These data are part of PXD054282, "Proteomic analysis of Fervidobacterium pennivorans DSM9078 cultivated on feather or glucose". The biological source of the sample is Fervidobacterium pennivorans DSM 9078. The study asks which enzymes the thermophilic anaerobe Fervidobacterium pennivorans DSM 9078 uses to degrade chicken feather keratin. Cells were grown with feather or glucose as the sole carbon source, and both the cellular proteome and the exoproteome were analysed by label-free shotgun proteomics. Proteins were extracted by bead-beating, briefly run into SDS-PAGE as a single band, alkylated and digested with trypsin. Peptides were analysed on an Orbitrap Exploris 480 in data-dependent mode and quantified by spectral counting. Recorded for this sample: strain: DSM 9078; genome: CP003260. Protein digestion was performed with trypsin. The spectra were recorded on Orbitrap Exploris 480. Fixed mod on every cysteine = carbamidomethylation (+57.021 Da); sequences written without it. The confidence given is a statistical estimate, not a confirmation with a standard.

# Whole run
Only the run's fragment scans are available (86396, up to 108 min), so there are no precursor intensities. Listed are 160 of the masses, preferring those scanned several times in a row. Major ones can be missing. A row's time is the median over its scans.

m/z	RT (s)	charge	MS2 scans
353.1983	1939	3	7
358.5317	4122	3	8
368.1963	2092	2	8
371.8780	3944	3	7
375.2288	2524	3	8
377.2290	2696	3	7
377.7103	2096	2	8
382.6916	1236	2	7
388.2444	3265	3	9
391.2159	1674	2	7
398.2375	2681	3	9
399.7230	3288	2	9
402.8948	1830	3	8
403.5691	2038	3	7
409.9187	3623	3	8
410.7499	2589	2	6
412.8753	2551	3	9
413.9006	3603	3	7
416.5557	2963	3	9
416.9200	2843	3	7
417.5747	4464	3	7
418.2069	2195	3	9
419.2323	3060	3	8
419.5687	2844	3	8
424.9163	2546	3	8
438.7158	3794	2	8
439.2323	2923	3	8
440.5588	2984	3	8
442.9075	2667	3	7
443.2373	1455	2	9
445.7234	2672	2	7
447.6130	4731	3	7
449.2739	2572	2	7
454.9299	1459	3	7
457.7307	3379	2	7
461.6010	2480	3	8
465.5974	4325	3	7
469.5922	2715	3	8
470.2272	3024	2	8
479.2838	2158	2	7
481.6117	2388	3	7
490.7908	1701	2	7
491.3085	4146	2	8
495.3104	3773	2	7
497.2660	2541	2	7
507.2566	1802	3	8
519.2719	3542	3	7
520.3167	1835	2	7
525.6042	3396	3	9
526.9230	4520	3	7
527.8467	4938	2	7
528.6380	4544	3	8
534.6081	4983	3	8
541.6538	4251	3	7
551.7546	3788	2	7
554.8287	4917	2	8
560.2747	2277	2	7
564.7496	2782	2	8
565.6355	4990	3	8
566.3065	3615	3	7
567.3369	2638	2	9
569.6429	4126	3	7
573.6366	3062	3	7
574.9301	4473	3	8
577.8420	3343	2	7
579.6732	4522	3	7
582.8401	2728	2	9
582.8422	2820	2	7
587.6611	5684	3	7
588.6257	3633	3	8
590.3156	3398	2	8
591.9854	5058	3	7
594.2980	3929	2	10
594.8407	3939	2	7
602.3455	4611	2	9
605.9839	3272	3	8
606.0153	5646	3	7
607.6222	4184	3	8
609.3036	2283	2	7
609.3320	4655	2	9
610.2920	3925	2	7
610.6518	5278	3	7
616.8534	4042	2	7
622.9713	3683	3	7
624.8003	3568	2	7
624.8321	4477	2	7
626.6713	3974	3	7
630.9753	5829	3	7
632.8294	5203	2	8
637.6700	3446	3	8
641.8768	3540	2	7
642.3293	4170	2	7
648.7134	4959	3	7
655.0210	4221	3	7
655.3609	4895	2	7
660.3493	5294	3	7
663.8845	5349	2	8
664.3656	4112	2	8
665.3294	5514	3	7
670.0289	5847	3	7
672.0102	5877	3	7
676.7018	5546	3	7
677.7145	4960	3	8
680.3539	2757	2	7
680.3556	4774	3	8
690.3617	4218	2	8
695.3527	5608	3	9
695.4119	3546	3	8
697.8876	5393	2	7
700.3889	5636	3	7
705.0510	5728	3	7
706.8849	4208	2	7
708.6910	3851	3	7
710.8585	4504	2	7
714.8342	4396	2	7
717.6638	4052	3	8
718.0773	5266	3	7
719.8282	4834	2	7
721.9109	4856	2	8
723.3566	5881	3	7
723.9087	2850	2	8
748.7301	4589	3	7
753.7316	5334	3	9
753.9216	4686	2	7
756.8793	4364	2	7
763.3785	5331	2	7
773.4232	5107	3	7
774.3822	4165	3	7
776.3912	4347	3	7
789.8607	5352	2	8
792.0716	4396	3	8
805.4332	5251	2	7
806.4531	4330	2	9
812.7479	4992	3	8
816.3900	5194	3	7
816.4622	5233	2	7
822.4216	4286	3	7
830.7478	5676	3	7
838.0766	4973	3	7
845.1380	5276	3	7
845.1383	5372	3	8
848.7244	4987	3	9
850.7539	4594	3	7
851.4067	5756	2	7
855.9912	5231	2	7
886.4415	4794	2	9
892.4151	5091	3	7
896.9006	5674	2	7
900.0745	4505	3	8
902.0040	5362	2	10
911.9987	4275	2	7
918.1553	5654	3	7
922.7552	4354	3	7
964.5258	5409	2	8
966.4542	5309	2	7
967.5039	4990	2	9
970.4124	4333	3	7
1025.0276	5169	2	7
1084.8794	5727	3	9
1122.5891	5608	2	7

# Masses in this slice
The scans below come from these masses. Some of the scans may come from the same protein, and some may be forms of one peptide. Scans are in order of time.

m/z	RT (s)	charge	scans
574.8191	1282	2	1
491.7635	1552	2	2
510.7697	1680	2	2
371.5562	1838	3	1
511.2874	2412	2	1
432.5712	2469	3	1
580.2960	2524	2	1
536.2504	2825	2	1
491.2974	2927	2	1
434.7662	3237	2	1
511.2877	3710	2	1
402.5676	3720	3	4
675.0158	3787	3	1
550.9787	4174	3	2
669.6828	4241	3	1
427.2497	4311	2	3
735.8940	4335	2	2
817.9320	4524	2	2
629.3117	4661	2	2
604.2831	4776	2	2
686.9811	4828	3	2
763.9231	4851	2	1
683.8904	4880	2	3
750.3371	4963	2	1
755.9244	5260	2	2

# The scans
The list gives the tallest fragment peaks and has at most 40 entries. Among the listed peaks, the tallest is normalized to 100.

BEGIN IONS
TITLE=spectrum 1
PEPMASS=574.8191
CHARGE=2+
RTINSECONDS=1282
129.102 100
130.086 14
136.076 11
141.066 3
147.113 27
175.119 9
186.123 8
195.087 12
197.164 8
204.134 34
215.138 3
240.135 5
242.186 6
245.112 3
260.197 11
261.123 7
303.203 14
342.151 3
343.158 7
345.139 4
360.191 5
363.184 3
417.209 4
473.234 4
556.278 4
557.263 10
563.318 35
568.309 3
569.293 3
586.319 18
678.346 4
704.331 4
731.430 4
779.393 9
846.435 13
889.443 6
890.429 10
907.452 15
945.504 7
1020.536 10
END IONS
Peptide: KIQTDPYVGK - firm
Peak identities:
* 129.102 = y1-H2O
* 130.086 = y1-NH3
* 136.076 = immonium Y
* 147.113 = y1
* 186.123 = y2-H2O
* 204.134 = y2
* 242.186 = b2
* 261.123 = int(PY)
* 303.203 = y3
* 345.139 = int(QTD)
* 360.191 = int(PYV)
* 563.318 = y5
* 568.309 = b5-H2O
* 569.293 = b5-NH3
* 586.319 = b5
* 678.346 = y6
* 779.393 = y7
* 846.435 = b7
* 889.443 = y8-H2O
* 890.429 = y8-NH3
* 907.452 = y8
* 945.504 = b8
* 1020.536 = y9

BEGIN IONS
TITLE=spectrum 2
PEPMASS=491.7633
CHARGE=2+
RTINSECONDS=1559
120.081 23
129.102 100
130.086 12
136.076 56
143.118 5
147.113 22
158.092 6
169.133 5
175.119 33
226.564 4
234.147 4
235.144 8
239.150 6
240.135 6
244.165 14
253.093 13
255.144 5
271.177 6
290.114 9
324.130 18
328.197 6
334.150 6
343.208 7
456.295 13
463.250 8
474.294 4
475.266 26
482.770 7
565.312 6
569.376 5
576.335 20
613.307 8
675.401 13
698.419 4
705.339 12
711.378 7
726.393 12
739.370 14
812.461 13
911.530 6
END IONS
Peptide: GSYVINTTK - firm
Peak identities:
* 129.102 = y1-H2O
* 130.086 = y1-NH3
* 136.076 = immonium Y
* 147.113 = y1
* 290.114 = b3-H2O
* 463.250 = y4
* 576.335 = y5
* 675.401 = y6

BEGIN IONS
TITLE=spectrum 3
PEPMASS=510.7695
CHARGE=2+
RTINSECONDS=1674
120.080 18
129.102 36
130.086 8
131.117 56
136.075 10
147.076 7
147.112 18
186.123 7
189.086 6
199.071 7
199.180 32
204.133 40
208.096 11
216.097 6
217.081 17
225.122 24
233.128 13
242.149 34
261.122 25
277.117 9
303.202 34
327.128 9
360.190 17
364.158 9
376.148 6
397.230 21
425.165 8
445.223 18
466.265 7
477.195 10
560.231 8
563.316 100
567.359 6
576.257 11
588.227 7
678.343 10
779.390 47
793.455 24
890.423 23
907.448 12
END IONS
Compared with scan 1, the neutral mass is about 128.10 Da lighter. Recurring here: scan 1's y1, y2, y3, y5, y6, y7 and y8.
Peptide: IQTDPYVGK - firm
Peak identities:
* 129.102 = y1-H2O
* 130.086 = y1-NH3
* 136.075 = immonium Y
* 147.112 = y1
* 186.123 = y2-H2O
* 189.086 = int(TD-CO)
* 199.071 = int(TD-H2O)
* 204.133 = y2
* 217.081 = int(TD)
* 225.122 = b2-NH3
* 233.128 = int(PY-CO)
* 242.149 = b2
* 261.122 = int(PY)
* 303.202 = y3
* 360.190 = int(PYV)
* 376.148 = int(DPY)
* 445.223 = y8-H2O²⁺
* 466.265 = y4
* 477.195 = int(TDPY)
* 563.316 = y5
* 678.343 = y6
* 779.390 = y7
* 890.423 = y8-NH3
* 907.448 = y8

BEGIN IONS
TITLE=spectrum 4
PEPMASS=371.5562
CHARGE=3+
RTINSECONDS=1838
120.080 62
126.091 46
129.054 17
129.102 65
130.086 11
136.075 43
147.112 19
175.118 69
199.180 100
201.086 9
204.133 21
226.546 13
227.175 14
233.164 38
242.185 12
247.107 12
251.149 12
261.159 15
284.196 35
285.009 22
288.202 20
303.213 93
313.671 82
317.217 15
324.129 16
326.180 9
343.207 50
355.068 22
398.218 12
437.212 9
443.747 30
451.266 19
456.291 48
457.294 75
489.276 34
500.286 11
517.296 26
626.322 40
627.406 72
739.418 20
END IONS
Peptide: LIFLHADKR - firm
Peak identities:
* 120.080 = immonium F
* 175.118 = y1
* 199.180 = a2
* 227.175 = b2
* 303.213 = y2
* 313.671 = y5²⁺
* 324.129 = int(HAD)
* 398.218 = int(FLH)
* 437.212 = int(LHAD)
* 443.747 = y7²⁺
* 489.276 = y4
* 500.286 = y8²⁺
* 739.418 = y6

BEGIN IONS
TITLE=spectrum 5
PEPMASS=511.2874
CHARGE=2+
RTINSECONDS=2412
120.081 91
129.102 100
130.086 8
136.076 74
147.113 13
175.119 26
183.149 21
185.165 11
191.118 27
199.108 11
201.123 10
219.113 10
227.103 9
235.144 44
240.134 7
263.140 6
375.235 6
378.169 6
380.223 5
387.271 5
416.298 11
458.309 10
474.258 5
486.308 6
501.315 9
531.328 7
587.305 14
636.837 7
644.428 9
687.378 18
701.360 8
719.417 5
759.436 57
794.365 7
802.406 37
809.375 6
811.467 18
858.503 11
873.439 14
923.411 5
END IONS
Peptide: YVDLDKLR - firm
Peak identities:
* 136.076 = immonium Y
* 175.119 = y1
* 235.144 = a2
* 263.140 = b2
* 378.169 = b3
* 380.223 = y6²⁺
* 416.298 = y3
* 531.328 = y4
* 759.436 = y6
* 858.503 = y7

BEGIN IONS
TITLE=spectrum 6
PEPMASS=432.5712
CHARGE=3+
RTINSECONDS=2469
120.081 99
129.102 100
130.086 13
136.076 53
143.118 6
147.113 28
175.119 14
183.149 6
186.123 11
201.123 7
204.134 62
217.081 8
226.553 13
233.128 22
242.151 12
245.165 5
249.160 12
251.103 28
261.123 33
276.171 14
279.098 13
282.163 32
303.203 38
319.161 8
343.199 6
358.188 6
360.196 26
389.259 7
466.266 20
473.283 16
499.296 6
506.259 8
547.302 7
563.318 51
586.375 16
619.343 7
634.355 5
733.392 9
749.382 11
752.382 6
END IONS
Relative to scan 1, this peptide measures about 147.07 Da heavier. Shared peaks include that scan's y1, y2, y3 and y5. Moved by the same mass: scan 1's b2 to 389.259 (b3 here), b5 to 733.392 (b6 here).
Peptide: FKIQTDPYVGK - firm
Peak identities:
* 120.081 = immonium F
* 129.102 = y1-H2O
* 130.086 = y1-NH3
* 136.076 = immonium Y
* 147.113 = y1
* 186.123 = b3-H2O²⁺
* 204.134 = y2
* 217.081 = int(TD)
* 233.128 = int(PY-CO)
* 242.151 = int(IQ)
* 261.123 = int(PY)
* 276.171 = b2
* 282.163 = y5²⁺
* 303.203 = y3
* 343.199 = int(IQT)
* 358.188 = b6-H2O²⁺
* 389.259 = b3
* 466.266 = y4
* 563.318 = y5
* 733.392 = b6

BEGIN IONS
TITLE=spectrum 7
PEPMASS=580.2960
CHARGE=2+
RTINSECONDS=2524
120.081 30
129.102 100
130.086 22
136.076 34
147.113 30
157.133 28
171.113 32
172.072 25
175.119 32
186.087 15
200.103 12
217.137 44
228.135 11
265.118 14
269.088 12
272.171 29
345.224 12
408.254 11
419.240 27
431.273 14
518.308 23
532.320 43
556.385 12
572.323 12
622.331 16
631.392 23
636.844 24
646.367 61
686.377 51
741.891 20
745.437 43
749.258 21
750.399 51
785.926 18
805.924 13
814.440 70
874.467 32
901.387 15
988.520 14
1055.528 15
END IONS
Peptide: NGNEVQVFPR - firm
Peak identities:
* 120.081 = immonium F
* 172.072 = b2
* 175.119 = y1
* 269.088 = b3-NH3
* 272.171 = y2
* 419.240 = y3
* 518.308 = y4
* 646.367 = y5
* 745.437 = y6
* 988.520 = y8

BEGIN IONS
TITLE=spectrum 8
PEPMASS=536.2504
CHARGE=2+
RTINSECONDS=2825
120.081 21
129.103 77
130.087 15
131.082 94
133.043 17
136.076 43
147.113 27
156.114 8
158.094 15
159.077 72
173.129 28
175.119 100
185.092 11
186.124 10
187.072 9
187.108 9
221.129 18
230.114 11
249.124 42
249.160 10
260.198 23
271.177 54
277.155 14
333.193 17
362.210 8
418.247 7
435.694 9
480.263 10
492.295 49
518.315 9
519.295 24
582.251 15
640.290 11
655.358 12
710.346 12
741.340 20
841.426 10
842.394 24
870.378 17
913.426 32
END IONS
Peptide: SAATTCFWK - firm
Peak identities:
* 120.081 = immonium F
* 129.103 = y1-H2O
* 130.087 = y1-NH3
* 131.082 = a2
* 133.043 = immonium C(cam)
* 147.113 = y1
* 159.077 = b2
* 230.114 = b3
* 333.193 = y2
* 480.263 = y3
* 640.290 = y4
* 741.340 = y5
* 842.394 = y6
* 913.426 = y7

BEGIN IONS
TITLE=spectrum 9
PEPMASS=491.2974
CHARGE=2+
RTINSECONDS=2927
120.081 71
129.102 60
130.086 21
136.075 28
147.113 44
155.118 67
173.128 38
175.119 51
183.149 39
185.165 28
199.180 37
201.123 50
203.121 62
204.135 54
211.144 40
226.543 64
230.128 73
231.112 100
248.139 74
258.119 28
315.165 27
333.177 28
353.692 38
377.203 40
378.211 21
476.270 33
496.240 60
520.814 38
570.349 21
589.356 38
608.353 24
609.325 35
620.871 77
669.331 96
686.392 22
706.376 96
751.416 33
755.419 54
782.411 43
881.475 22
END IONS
Peptide: ILFFTGRK - fair
Peak identities:
* 120.081 = immonium F
* 129.102 = y1-H2O
* 130.086 = y1-NH3
* 147.113 = y1
* 199.180 = a2
* 378.211 = y6²⁺
* 608.353 = y5
* 755.419 = y6
Further peaks fit a co-eluting peptide: NSRPVDLVIVTEK/3 at m/z 490.62, with y3 377.203, y4 476.270, y5 589.356, b6 669.331, b7 782.411

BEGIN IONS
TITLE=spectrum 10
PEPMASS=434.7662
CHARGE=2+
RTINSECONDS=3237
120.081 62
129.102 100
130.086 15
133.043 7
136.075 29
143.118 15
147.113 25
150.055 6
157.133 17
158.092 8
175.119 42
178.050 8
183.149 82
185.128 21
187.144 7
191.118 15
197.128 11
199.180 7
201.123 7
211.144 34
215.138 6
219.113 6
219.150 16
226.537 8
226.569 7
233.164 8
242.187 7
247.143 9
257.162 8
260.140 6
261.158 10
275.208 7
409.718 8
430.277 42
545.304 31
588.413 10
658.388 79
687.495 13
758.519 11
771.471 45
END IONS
Peptide: PLLDGVVR - firm
Peak identities:
* 158.092 = y1-NH3
* 175.119 = y1
* 183.149 = a2
* 211.144 = b2
* 257.162 = y2-NH3
* 430.277 = y4
* 545.304 = y5
* 658.388 = y6
* 771.471 = y7

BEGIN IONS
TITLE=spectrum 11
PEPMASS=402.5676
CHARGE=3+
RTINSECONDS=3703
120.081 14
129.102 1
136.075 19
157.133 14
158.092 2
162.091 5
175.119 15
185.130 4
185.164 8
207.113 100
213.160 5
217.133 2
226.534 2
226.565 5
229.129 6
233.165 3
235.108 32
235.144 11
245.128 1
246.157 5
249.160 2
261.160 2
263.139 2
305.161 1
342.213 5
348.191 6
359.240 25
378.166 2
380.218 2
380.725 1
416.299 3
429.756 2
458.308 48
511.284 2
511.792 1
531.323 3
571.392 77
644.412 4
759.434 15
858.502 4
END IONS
Against scan 5, this peptide measures about 184.12 Da heavier. The peaks in common include scan 5's y1, y3, y4, y6, y6²⁺ and y7.
Peptide: ALYVDLDKLR - firm
Peak identities:
* 136.075 = immonium Y
* 157.133 = a2
* 158.092 = y1-NH3
* 175.119 = y1
* 185.130 = b2
* 348.191 = b3
* 378.166 = int(YVD)
* 380.218 = y6²⁺
* 416.299 = y3
* 429.756 = y7²⁺
* 511.284 = y8²⁺
* 531.323 = y4
* 644.412 = y5
* 759.434 = y6
* 858.502 = y7

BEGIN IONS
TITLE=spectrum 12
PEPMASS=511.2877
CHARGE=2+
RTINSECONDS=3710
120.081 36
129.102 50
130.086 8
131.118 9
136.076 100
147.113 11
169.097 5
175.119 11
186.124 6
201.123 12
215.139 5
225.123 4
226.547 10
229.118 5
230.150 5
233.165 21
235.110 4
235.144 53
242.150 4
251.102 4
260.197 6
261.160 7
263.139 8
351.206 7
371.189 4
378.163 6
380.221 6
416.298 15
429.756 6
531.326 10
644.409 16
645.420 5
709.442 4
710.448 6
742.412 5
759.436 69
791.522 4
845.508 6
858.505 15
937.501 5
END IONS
Same precursor as scan 5, but 22 min later. Recurring here: scan 5's b2, b3, y1, y3, y4, y6, y6²⁺ and y7.
Peptide: YVDLDKLR - firm
Peak identities:
* 136.076 = immonium Y
* 175.119 = y1
* 201.123 = int(DL-CO)
* 229.118 = int(DL)
* 235.144 = a2
* 263.139 = b2
* 378.163 = b3
* 380.221 = y6²⁺
* 416.298 = y3
* 429.756 = y7²⁺
* 531.326 = y4
* 644.409 = y5
* 742.412 = y6-NH3
* 759.436 = y6
* 858.505 = y7

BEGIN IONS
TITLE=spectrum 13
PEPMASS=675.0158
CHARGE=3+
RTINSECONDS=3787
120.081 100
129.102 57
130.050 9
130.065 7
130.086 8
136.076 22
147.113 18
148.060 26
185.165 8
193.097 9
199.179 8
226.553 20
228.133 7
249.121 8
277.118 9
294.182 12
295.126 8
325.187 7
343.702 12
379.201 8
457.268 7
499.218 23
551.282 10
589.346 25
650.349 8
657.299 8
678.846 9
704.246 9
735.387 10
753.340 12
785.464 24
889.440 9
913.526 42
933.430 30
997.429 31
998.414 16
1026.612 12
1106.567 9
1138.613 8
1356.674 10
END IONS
Peptide: LGAHPIPVQIPM[+15.9949]GAESDFK - firm
Peak identities:
* 120.081 = immonium F
* 129.102 = y1-H2O
* 130.086 = y1-NH3
* 147.113 = y1
* 228.133 = int(VQ)
* 294.182 = y2
* 325.187 = int(PVQ)
* 343.702 = b7²⁺
* 457.268 = b9²⁺
* 499.218 = y9²⁺
* 589.346 = b6
* 753.340 = y7
* 785.464 = b8
* 913.526 = b9
* 933.430 = y9-CH4SO
* 997.429 = y9
* 1026.612 = b10

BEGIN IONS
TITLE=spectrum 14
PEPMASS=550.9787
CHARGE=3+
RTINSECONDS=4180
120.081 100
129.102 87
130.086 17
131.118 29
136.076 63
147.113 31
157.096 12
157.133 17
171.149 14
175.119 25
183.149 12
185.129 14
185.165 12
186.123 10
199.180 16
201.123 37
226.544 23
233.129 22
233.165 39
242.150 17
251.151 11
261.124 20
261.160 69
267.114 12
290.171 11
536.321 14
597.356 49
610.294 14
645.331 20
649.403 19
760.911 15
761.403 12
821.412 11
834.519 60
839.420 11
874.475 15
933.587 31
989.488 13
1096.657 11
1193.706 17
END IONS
Against scan 3, the neutral mass is about 630.39 Da heavier. Shared peaks include that scan's b2. Moved by the same mass: scan 3's y2 to 834.519 (y7 here), y3 to 933.587 (y8 here), y4 to 1096.657 (y9 here), y5 to 1193.706 (y10 here).
Peptide: IQTDPYVGKLTFLR - firm
Peak identities:
* 120.081 = immonium F
* 129.102 = int(VG-CO)
* 136.076 = immonium Y
* 157.096 = int(VG)
* 175.119 = y1
* 186.123 = int(GK)
* 233.129 = int(PY-CO)
* 233.165 = int(FL-CO)
* 242.150 = b2
* 261.124 = int(PY)
* 261.160 = int(FL)
* 536.321 = y4
* 597.356 = y10²⁺
* 649.403 = y5
* 760.911 = y13-NH3²⁺
* 834.519 = y7
* 933.587 = y8
* 1096.657 = y9
* 1193.706 = y10

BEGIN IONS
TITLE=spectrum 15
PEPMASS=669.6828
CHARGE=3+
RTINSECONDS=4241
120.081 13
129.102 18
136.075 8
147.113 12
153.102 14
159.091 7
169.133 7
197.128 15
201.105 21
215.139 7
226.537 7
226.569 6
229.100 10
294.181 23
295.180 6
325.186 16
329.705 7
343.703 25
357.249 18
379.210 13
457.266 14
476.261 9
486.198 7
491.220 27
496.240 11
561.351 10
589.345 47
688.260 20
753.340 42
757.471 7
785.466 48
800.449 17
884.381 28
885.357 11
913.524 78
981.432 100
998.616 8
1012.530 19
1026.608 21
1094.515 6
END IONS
Relative to scan 13, the neutral mass is about 16.00 Da lighter. Recurring here: that scan's b7²⁺, b8, b9, b9²⁺, b10, y1, y2 and y7. Moved by the same mass, divided by the ion's charge: scan 13's y9 to 981.432, y9²⁺ to 491.220.
Peptide: LGAHPIPVQIPMGAESDFK - firm
Peak identities:
* 120.081 = immonium F
* 129.102 = y1-H2O
* 147.113 = y1
* 153.102 = b2-H2O
* 169.133 = int(PV-CO)
* 197.128 = int(PV)
* 201.105 = int(PM-CO)
* 229.100 = int(PM)
* 294.181 = y2
* 295.180 = b6²⁺
* 325.186 = int(PVQ)
* 343.703 = b7²⁺
* 379.210 = b4
* 457.266 = b9²⁺
* 476.261 = b5
* 486.198 = int(PMGAE)
* 491.220 = y9²⁺
* 496.240 = y4
* 561.351 = a6
* 589.345 = b6
* 753.340 = y7
* 757.471 = a8
* 785.466 = b8
* 884.381 = y8
* 913.524 = b9
* 981.432 = y9
* 998.616 = a10
* 1026.608 = b10
* 1094.515 = y10

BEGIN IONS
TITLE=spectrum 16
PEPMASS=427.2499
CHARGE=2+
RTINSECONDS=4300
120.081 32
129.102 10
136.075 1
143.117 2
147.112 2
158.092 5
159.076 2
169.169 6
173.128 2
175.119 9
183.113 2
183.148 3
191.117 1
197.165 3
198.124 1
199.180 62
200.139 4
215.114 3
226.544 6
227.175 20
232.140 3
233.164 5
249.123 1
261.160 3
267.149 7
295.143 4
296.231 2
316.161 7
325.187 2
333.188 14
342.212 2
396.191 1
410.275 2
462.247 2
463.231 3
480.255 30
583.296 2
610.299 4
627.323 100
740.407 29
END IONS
Peptide: ILFFTGR - firm
Peak identities:
* 120.081 = immonium F
* 158.092 = y1-NH3
* 159.076 = int(TG)
* 175.119 = y1
* 199.180 = a2
* 215.114 = y2-NH3
* 227.175 = b2
* 232.140 = y2
* 233.164 = int(LF-CO)
* 249.123 = int(FT)
* 261.160 = int(LF)
* 267.149 = int(FF-CO)
* 295.143 = int(FF)
* 316.161 = y3-NH3
* 333.188 = y3
* 396.191 = int(FFT)
* 462.247 = y4-H2O
* 463.231 = y4-NH3
* 480.255 = y4
* 610.299 = y5-NH3
* 627.323 = y5
* 740.407 = y6

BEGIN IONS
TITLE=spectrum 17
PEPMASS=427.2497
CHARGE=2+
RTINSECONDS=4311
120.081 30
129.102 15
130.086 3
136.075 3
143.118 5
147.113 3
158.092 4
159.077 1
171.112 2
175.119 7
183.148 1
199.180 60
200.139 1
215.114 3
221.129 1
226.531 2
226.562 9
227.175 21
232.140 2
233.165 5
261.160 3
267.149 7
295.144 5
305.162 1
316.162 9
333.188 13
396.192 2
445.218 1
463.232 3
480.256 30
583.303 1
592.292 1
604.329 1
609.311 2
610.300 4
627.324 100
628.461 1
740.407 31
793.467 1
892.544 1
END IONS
Same precursor as scan 16 and at about the same time. The peaks in common include that scan's b2, y1, y2, y3, y4, y5 and y6.
Peptide: ILFFTGR - firm
Peak identities:
* 120.081 = immonium F
* 158.092 = y1-NH3
* 159.077 = int(TG)
* 175.119 = y1
* 199.180 = a2
* 215.114 = y2-NH3
* 227.175 = b2
* 232.140 = y2
* 233.165 = int(LF-CO)
* 261.160 = int(LF)
* 267.149 = int(FF-CO)
* 295.144 = int(FF)
* 305.162 = y5-H2O²⁺
* 316.162 = y3-NH3
* 333.188 = y3
* 396.192 = int(FFT)
* 463.232 = y4-NH3
* 480.256 = y4
* 609.311 = y5-H2O
* 610.300 = y5-NH3
* 627.324 = y5
* 740.407 = y6

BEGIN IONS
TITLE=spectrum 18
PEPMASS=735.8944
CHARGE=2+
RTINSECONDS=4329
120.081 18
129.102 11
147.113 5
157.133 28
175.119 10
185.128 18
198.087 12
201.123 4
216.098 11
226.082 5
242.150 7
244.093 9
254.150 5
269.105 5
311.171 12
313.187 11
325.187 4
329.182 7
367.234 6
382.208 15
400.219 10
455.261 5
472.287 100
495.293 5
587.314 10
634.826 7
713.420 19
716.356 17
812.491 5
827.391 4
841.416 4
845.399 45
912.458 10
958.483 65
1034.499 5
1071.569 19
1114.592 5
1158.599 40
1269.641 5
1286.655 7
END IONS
Peptide: ALQSLLEEDPSLR - firm
Peak identities:
* 157.133 = a2
* 175.119 = y1
* 185.128 = b2
* 198.087 = int(QS-H2O)
* 201.123 = int(SL)
* 216.098 = int(QS)
* 242.150 = int(LQ)
* 311.171 = int(LQS-H2O)
* 313.187 = b3
* 329.182 = int(LQS)
* 382.208 = b4-H2O
* 400.219 = b4
* 455.261 = y4-NH3
* 472.287 = y4
* 495.293 = b5-H2O
* 587.314 = y5
* 634.826 = y11-H2O²⁺
* 716.356 = y6
* 827.391 = y7-H2O
* 845.399 = y7
* 958.483 = y8
* 1071.569 = y9
* 1158.599 = y10
* 1269.641 = y11-NH3
* 1286.655 = y11

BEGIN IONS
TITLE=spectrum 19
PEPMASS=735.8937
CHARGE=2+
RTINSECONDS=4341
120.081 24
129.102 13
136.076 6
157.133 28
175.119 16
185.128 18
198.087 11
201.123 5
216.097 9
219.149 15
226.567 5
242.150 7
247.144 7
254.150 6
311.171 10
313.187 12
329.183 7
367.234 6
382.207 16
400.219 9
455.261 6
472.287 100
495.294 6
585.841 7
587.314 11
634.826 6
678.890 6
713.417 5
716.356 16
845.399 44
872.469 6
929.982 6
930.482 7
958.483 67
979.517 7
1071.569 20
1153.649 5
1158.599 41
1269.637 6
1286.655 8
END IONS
The same precursor as scan 18 and at about the same time. The peaks in common include scan 18's y4, y5, y6, y7, y8, y9, y10 and y11.
Peptide: ALQSLLEEDPSLR - firm
Peak identities:
* 157.133 = a2
* 175.119 = y1
* 185.128 = b2
* 198.087 = int(QS-H2O)
* 201.123 = int(SL)
* 216.097 = int(QS)
* 242.150 = int(LQ)
* 311.171 = int(LQS-H2O)
* 313.187 = b3
* 329.183 = int(LQS)
* 382.207 = b4-H2O
* 400.219 = b4
* 455.261 = y4-NH3
* 472.287 = y4
* 495.294 = b5-H2O
* 587.314 = y5
* 634.826 = y11-H2O²⁺
* 716.356 = y6
* 845.399 = y7
* 958.483 = y8
* 1071.569 = y9
* 1158.599 = y10
* 1269.637 = y11-NH3
* 1286.655 = y11

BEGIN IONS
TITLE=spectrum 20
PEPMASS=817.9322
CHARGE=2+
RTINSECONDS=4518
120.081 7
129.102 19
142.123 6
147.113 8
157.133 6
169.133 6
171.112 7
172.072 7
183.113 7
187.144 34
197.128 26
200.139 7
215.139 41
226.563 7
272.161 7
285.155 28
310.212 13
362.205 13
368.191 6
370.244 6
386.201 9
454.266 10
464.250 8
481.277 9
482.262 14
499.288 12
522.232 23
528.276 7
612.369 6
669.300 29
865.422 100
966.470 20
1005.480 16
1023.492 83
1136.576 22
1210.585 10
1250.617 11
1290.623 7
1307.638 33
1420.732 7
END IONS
Peptide: ITIGNLGTPVFCGSAK - firm
Peak identities:
* 120.081 = immonium F
* 129.102 = y1-H2O
* 147.113 = y1
* 171.112 = int(IG)
* 172.072 = int(GN)
* 187.144 = a2
* 197.128 = b2-H2O
* 200.139 = y2-H2O
* 215.139 = b2
* 272.161 = int(TIG)
* 285.155 = int(IGN)
* 310.212 = b3-H2O
* 362.205 = y4
* 386.201 = int(TIGN)
* 481.277 = b5-H2O
* 482.262 = b5-NH3
* 499.288 = b5
* 522.232 = y5
* 612.369 = b6
* 669.300 = y6
* 865.422 = y8
* 966.470 = y9
* 1005.480 = y10-H2O
* 1023.492 = y10
* 1136.576 = y11
* 1250.617 = y12
* 1290.623 = y13-NH3
* 1307.638 = y13
* 1420.732 = y14

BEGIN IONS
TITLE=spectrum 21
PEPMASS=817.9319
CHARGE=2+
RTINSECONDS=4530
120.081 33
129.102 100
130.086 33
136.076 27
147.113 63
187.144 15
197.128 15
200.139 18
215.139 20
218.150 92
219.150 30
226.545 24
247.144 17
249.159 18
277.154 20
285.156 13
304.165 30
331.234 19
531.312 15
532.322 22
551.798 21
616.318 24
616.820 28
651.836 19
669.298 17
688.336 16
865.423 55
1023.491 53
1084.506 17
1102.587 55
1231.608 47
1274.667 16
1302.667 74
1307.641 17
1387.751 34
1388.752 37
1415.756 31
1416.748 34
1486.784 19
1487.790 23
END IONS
The same precursor as scan 20 and at about the same time. Shared peaks include scan 20's b2, y1, y6, y8, y10 and y13.
Peptide: ITIGNLGTPVFCGSAK - good
Peak identities:
* 120.081 = immonium F
* 129.102 = y1-H2O
* 130.086 = y1-NH3
* 147.113 = y1
* 187.144 = a2
* 197.128 = b2-H2O
* 200.139 = y2-H2O
* 215.139 = b2
* 218.150 = y2
* 285.156 = int(IGN)
* 669.298 = y6
* 865.423 = y8
* 1023.491 = y10
* 1307.641 = y13

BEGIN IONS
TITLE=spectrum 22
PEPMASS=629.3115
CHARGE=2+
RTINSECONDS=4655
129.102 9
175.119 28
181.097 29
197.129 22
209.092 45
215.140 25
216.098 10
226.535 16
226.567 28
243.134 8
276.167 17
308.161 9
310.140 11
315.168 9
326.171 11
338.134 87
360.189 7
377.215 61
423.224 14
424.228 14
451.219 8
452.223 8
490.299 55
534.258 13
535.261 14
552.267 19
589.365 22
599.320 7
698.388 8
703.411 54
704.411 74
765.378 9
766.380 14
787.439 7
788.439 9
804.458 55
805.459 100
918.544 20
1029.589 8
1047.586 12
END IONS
Peptide: EDAPFVAYAFK - good
Peak identities:
* 129.102 = y1-H2O
* 423.224 = y7²⁺
* 599.320 = y5
* 698.388 = y6

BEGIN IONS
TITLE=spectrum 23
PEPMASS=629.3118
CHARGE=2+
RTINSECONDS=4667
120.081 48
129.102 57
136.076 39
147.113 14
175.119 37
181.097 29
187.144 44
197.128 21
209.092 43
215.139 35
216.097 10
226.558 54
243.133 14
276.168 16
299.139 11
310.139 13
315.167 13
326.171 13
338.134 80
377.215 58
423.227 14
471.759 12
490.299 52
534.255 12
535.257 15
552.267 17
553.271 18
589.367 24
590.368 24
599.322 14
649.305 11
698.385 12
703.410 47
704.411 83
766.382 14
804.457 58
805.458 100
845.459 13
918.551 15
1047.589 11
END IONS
The same precursor as scan 22 and at about the same time. Recurring here: scan 22's y5, y6 and y7²⁺.
Peptide: EDAPFVAYAFK - good
Peak identities:
* 120.081 = immonium F
* 129.102 = y1-H2O
* 136.076 = immonium Y
* 147.113 = y1
* 423.227 = y7²⁺
* 471.759 = y8²⁺
* 599.322 = y5
* 698.385 = y6
* 845.459 = y7

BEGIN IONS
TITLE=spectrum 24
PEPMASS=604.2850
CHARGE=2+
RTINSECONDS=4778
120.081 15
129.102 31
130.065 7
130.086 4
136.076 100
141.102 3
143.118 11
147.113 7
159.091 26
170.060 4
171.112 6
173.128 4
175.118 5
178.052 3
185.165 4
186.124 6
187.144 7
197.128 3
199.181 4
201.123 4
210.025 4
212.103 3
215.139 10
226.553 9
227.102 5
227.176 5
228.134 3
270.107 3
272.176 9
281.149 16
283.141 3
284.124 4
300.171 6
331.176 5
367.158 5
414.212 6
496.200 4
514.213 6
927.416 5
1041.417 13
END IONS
Peptide: WLNPEGTEYV - tentative
Peak identities:
* 136.076 = immonium Y
* 159.091 = immonium W
* 212.103 = int(NP)
* 227.102 = int(PE)
* 228.134 = int(LN)
* 272.176 = a2
* 281.149 = y2
* 284.124 = int(PEG)
* 300.171 = b2
* 414.212 = b3
* 514.213 = int(PEGTE)
* 927.416 = b8

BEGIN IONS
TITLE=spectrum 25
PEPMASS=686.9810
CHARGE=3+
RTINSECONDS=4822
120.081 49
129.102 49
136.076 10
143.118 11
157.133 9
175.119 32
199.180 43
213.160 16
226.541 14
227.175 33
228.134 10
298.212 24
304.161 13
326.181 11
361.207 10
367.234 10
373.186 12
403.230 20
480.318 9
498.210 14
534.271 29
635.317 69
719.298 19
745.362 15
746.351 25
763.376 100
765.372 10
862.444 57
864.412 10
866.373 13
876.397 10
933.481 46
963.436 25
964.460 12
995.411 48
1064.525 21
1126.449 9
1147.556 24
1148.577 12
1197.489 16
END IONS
Peptide: MDKTGADFEMAVQTMVER - firm
Peak identities:
* 120.081 = immonium F
* 175.119 = y1
* 228.134 = int(VQ)
* 304.161 = y2
* 373.186 = y6-H2O²⁺
* 403.230 = y3
* 498.210 = b9²⁺
* 534.271 = y4
* 635.317 = y5
* 719.298 = b7
* 745.362 = y6-H2O
* 746.351 = y6-NH3
* 763.376 = y6
* 862.444 = y7
* 866.373 = b8
* 933.481 = y8
* 995.411 = b9
* 1064.525 = y9
* 1126.449 = b10
* 1197.489 = b11

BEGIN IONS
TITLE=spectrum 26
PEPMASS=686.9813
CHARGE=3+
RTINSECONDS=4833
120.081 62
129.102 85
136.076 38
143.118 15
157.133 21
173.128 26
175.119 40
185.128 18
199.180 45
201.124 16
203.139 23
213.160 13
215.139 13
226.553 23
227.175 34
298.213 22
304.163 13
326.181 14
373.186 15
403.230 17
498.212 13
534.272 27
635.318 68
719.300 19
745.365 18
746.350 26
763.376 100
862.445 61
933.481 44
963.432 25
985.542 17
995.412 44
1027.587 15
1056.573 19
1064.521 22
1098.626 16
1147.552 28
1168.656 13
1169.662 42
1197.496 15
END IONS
The same precursor as scan 25 and at about the same time. Recurring here: that scan's y2, y3, y4, y5, y6, y7, y8 and y9.
Peptide: MDKTGADFEMAVQTMVER - firm
Peak identities:
* 120.081 = immonium F
* 175.119 = y1
* 304.163 = y2
* 373.186 = y6-H2O²⁺
* 403.230 = y3
* 498.212 = b9²⁺
* 534.272 = y4
* 635.318 = y5
* 719.300 = b7
* 745.365 = y6-H2O
* 746.350 = y6-NH3
* 763.376 = y6
* 862.445 = y7
* 933.481 = y8
* 995.412 = b9
* 1064.521 = y9
* 1197.496 = b11

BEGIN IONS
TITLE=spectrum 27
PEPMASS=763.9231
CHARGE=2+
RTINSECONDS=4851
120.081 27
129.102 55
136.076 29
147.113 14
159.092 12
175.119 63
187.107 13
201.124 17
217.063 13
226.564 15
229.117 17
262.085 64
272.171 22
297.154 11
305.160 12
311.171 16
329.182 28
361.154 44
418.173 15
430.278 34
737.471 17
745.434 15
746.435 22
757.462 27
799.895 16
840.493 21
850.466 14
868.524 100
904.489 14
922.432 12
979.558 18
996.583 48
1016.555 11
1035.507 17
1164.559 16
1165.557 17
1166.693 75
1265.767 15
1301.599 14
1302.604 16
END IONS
Peptide: M[+15.9949]NVGIQPLLDGVVR - firm
Peak identities:
* 175.119 = y1
* 201.124 = int(LD-CO)
* 229.117 = int(LD)
* 262.085 = b2
* 297.154 = b3-CH4SO
* 361.154 = b3
* 418.173 = b4
* 430.278 = y4
* 868.524 = y8
* 979.558 = y9-NH3
* 996.583 = y9
* 1166.693 = y11
* 1265.767 = y12

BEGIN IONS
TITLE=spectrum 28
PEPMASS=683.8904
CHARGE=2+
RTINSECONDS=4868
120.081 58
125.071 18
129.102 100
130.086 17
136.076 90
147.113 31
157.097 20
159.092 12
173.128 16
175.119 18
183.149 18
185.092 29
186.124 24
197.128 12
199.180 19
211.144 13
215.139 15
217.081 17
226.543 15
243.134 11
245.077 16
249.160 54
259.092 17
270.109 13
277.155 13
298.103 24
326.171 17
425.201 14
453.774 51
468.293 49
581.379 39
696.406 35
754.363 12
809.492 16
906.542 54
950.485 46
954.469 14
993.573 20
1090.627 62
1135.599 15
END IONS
Peptide: YLPSPLDLPPVR - firm
Peak identities:
* 136.076 = immonium Y
* 157.097 = int(PS-CO)
* 175.119 = y1
* 183.149 = int(LP-CO)
* 185.092 = int(PS)
* 197.128 = int(PV)
* 211.144 = int(LP)
* 249.160 = a2
* 277.155 = b2
* 326.171 = int(PLD)
* 453.774 = y8²⁺
* 468.293 = y4
* 581.379 = y5
* 696.406 = y6
* 809.492 = y7
* 906.542 = y8
* 993.573 = y9
* 1090.627 = y10

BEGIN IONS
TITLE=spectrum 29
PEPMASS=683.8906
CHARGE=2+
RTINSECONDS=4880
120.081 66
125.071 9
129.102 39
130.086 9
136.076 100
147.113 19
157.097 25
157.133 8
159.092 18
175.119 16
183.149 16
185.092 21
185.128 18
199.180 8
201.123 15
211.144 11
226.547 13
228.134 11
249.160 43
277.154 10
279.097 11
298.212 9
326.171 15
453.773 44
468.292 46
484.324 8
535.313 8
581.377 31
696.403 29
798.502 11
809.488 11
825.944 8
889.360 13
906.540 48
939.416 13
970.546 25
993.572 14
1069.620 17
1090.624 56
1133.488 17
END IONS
The same precursor as scan 28 and at about the same time. Recurring here: that scan's y4, y5, y6, y7, y8, y8²⁺, y9 and y10.
Peptide: YLPSPLDLPPVR - firm
Peak identities:
* 136.076 = immonium Y
* 157.097 = int(PS-CO)
* 175.119 = y1
* 183.149 = int(LP-CO)
* 185.092 = int(PS)
* 211.144 = int(LP)
* 249.160 = a2
* 277.154 = b2
* 326.171 = int(PLD)
* 453.773 = y8²⁺
* 468.292 = y4
* 581.377 = y5
* 696.403 = y6
* 809.488 = y7
* 906.540 = y8
* 993.572 = y9
* 1090.624 = y10

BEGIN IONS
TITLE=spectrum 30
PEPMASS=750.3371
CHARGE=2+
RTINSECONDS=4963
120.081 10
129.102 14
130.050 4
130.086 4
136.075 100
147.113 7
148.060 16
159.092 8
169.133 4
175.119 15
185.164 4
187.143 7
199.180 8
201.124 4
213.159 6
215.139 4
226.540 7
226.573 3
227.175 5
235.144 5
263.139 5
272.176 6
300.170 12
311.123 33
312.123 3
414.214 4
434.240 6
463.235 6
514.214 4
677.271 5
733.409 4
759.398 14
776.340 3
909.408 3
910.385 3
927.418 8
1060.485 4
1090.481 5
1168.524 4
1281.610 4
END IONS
Peptide: WLNPEGTEYVYE - firm
Peak identities:
* 130.050 = y1-H2O
* 136.075 = immonium Y
* 148.060 = y1
* 159.092 = immonium W
* 235.144 = int(YV-CO)
* 263.139 = int(YV)
* 272.176 = a2
* 300.170 = b2
* 311.123 = y2
* 414.214 = b3
* 514.214 = int(PEGTE)
* 909.408 = b8-H2O
* 910.385 = b8-NH3
* 927.418 = b8
* 1090.481 = b9

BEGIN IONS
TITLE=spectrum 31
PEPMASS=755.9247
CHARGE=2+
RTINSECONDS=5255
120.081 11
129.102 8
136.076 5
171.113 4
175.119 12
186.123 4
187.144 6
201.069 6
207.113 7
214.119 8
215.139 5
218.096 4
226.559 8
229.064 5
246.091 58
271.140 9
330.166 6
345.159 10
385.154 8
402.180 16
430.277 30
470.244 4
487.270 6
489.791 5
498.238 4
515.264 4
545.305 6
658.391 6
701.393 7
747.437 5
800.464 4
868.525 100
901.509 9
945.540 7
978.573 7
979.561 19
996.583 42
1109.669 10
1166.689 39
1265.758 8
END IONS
Compared with scan 27, this peptide measures about 16.00 Da lighter. The peaks in common include scan 27's y1, y4, y8, y9, y11 and y12. Shifted by that mass: that scan's b2 to 246.091, b3 to 345.159, b4 to 402.180.
Peptide: MNVGIQPLLDGVVR - firm
Peak identities:
* 171.113 = int(GI)
* 175.119 = y1
* 186.123 = int(NV-CO)
* 214.119 = int(NV)
* 218.096 = a2
* 229.064 = b2-NH3
* 246.091 = b2
* 271.140 = int(NVG)
* 345.159 = b3
* 385.154 = b4-NH3
* 402.180 = b4
* 430.277 = y4
* 487.270 = a5
* 489.791 = y9-H2O²⁺
* 498.238 = b5-NH3
* 515.264 = b5
* 545.305 = y5
* 658.391 = y6
* 868.525 = y8
* 978.573 = y9-H2O
* 979.561 = y9-NH3
* 996.583 = y9
* 1109.669 = y10
* 1166.689 = y11
* 1265.758 = y12

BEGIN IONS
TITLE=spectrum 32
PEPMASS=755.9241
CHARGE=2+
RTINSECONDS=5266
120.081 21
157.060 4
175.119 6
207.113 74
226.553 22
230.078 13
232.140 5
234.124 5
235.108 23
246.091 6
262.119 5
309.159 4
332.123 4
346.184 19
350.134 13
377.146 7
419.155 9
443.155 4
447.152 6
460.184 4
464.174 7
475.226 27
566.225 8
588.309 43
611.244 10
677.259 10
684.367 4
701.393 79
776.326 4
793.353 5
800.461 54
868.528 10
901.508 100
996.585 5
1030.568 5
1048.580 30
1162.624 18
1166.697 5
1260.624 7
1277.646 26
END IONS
Same precursor as scan 31 and at about the same time. Recurring here: scan 31's b2, y1, y8, y9 and y11.
Peptide: MNVGIQPLLDGVVR - good
Peak identities:
* 175.119 = y1
* 246.091 = b2
* 868.528 = y8
* 996.585 = y9
* 1166.697 = y11
Further peaks fit a co-eluting peptide: SFDNFTVLLENGR/2 at m/z 756.38, with y2 232.140, b2 235.108, y3 346.184, b3 350.134, b4 464.174, y4 475.226, y5 588.309, b5 611.244, y6 701.393, y7 800.461, y8 901.508, y9 1048.580, y10 1162.624, y11 1277.646

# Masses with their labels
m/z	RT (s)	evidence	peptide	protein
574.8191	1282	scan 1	KIQTDPYVGK	fusA
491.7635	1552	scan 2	GSYVINTTK	fusA
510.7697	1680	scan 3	IQTDPYVGK	fusA
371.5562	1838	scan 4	LIFLHADKR	fusA
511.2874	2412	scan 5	YVDLDKLR	fusA
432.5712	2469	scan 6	FKIQTDPYVGK	fusA
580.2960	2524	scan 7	NGNEVQVFPR	fusA
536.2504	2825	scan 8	SAATTCFWK	fusA
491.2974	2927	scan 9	ILFFTGRK (uncertain)	fusA, if the peptide is right
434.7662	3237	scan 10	PLLDGVVR	fusA
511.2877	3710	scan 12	YVDLDKLR	fusA
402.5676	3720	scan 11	ALYVDLDKLR	fusA
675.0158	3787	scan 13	LGAHPIPVQIPM[+15.9949]GAESDFK	fusA
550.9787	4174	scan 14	IQTDPYVGKLTFLR	fusA
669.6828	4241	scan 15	LGAHPIPVQIPMGAESDFK	fusA
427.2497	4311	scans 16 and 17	ILFFTGR	fusA
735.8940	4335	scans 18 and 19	ALQSLLEEDPSLR	fusA
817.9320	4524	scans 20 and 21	ITIGNLGTPVFCGSAK	fusA
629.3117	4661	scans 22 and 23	EDAPFVAYAFK	fusA
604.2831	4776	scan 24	WLNPEGTEYV (only a guess)	fusA, if the peptide is right
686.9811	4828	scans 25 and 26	MDKTGADFEMAVQTMVER	fusA
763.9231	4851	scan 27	M[+15.9949]NVGIQPLLDGVVR	fusA
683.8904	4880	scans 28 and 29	YLPSPLDLPPVR	fusA
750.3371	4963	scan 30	WLNPEGTEYVYE	fusA
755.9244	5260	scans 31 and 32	MNVGIQPLLDGVVR	fusA

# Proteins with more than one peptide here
- Scans 1, 2, 3, 4, 5, 6, 7, 8, 10, 11, 12, 13, 14, 15, 16, 17, 18, 19, 20, 21, 22, 23, 25, 26, 27, 28, 29, 30, 31 and 32: 20 peptides of Elongation factor G (fusA, H9UDA0). These scans cover residues 6-15, 34-40, 69-77, 141-177, 190-201, 251-292, 297-331, 340-348, 357-365 and 428-440 of its 692 residues. Scans 9 and 24 may belong here too.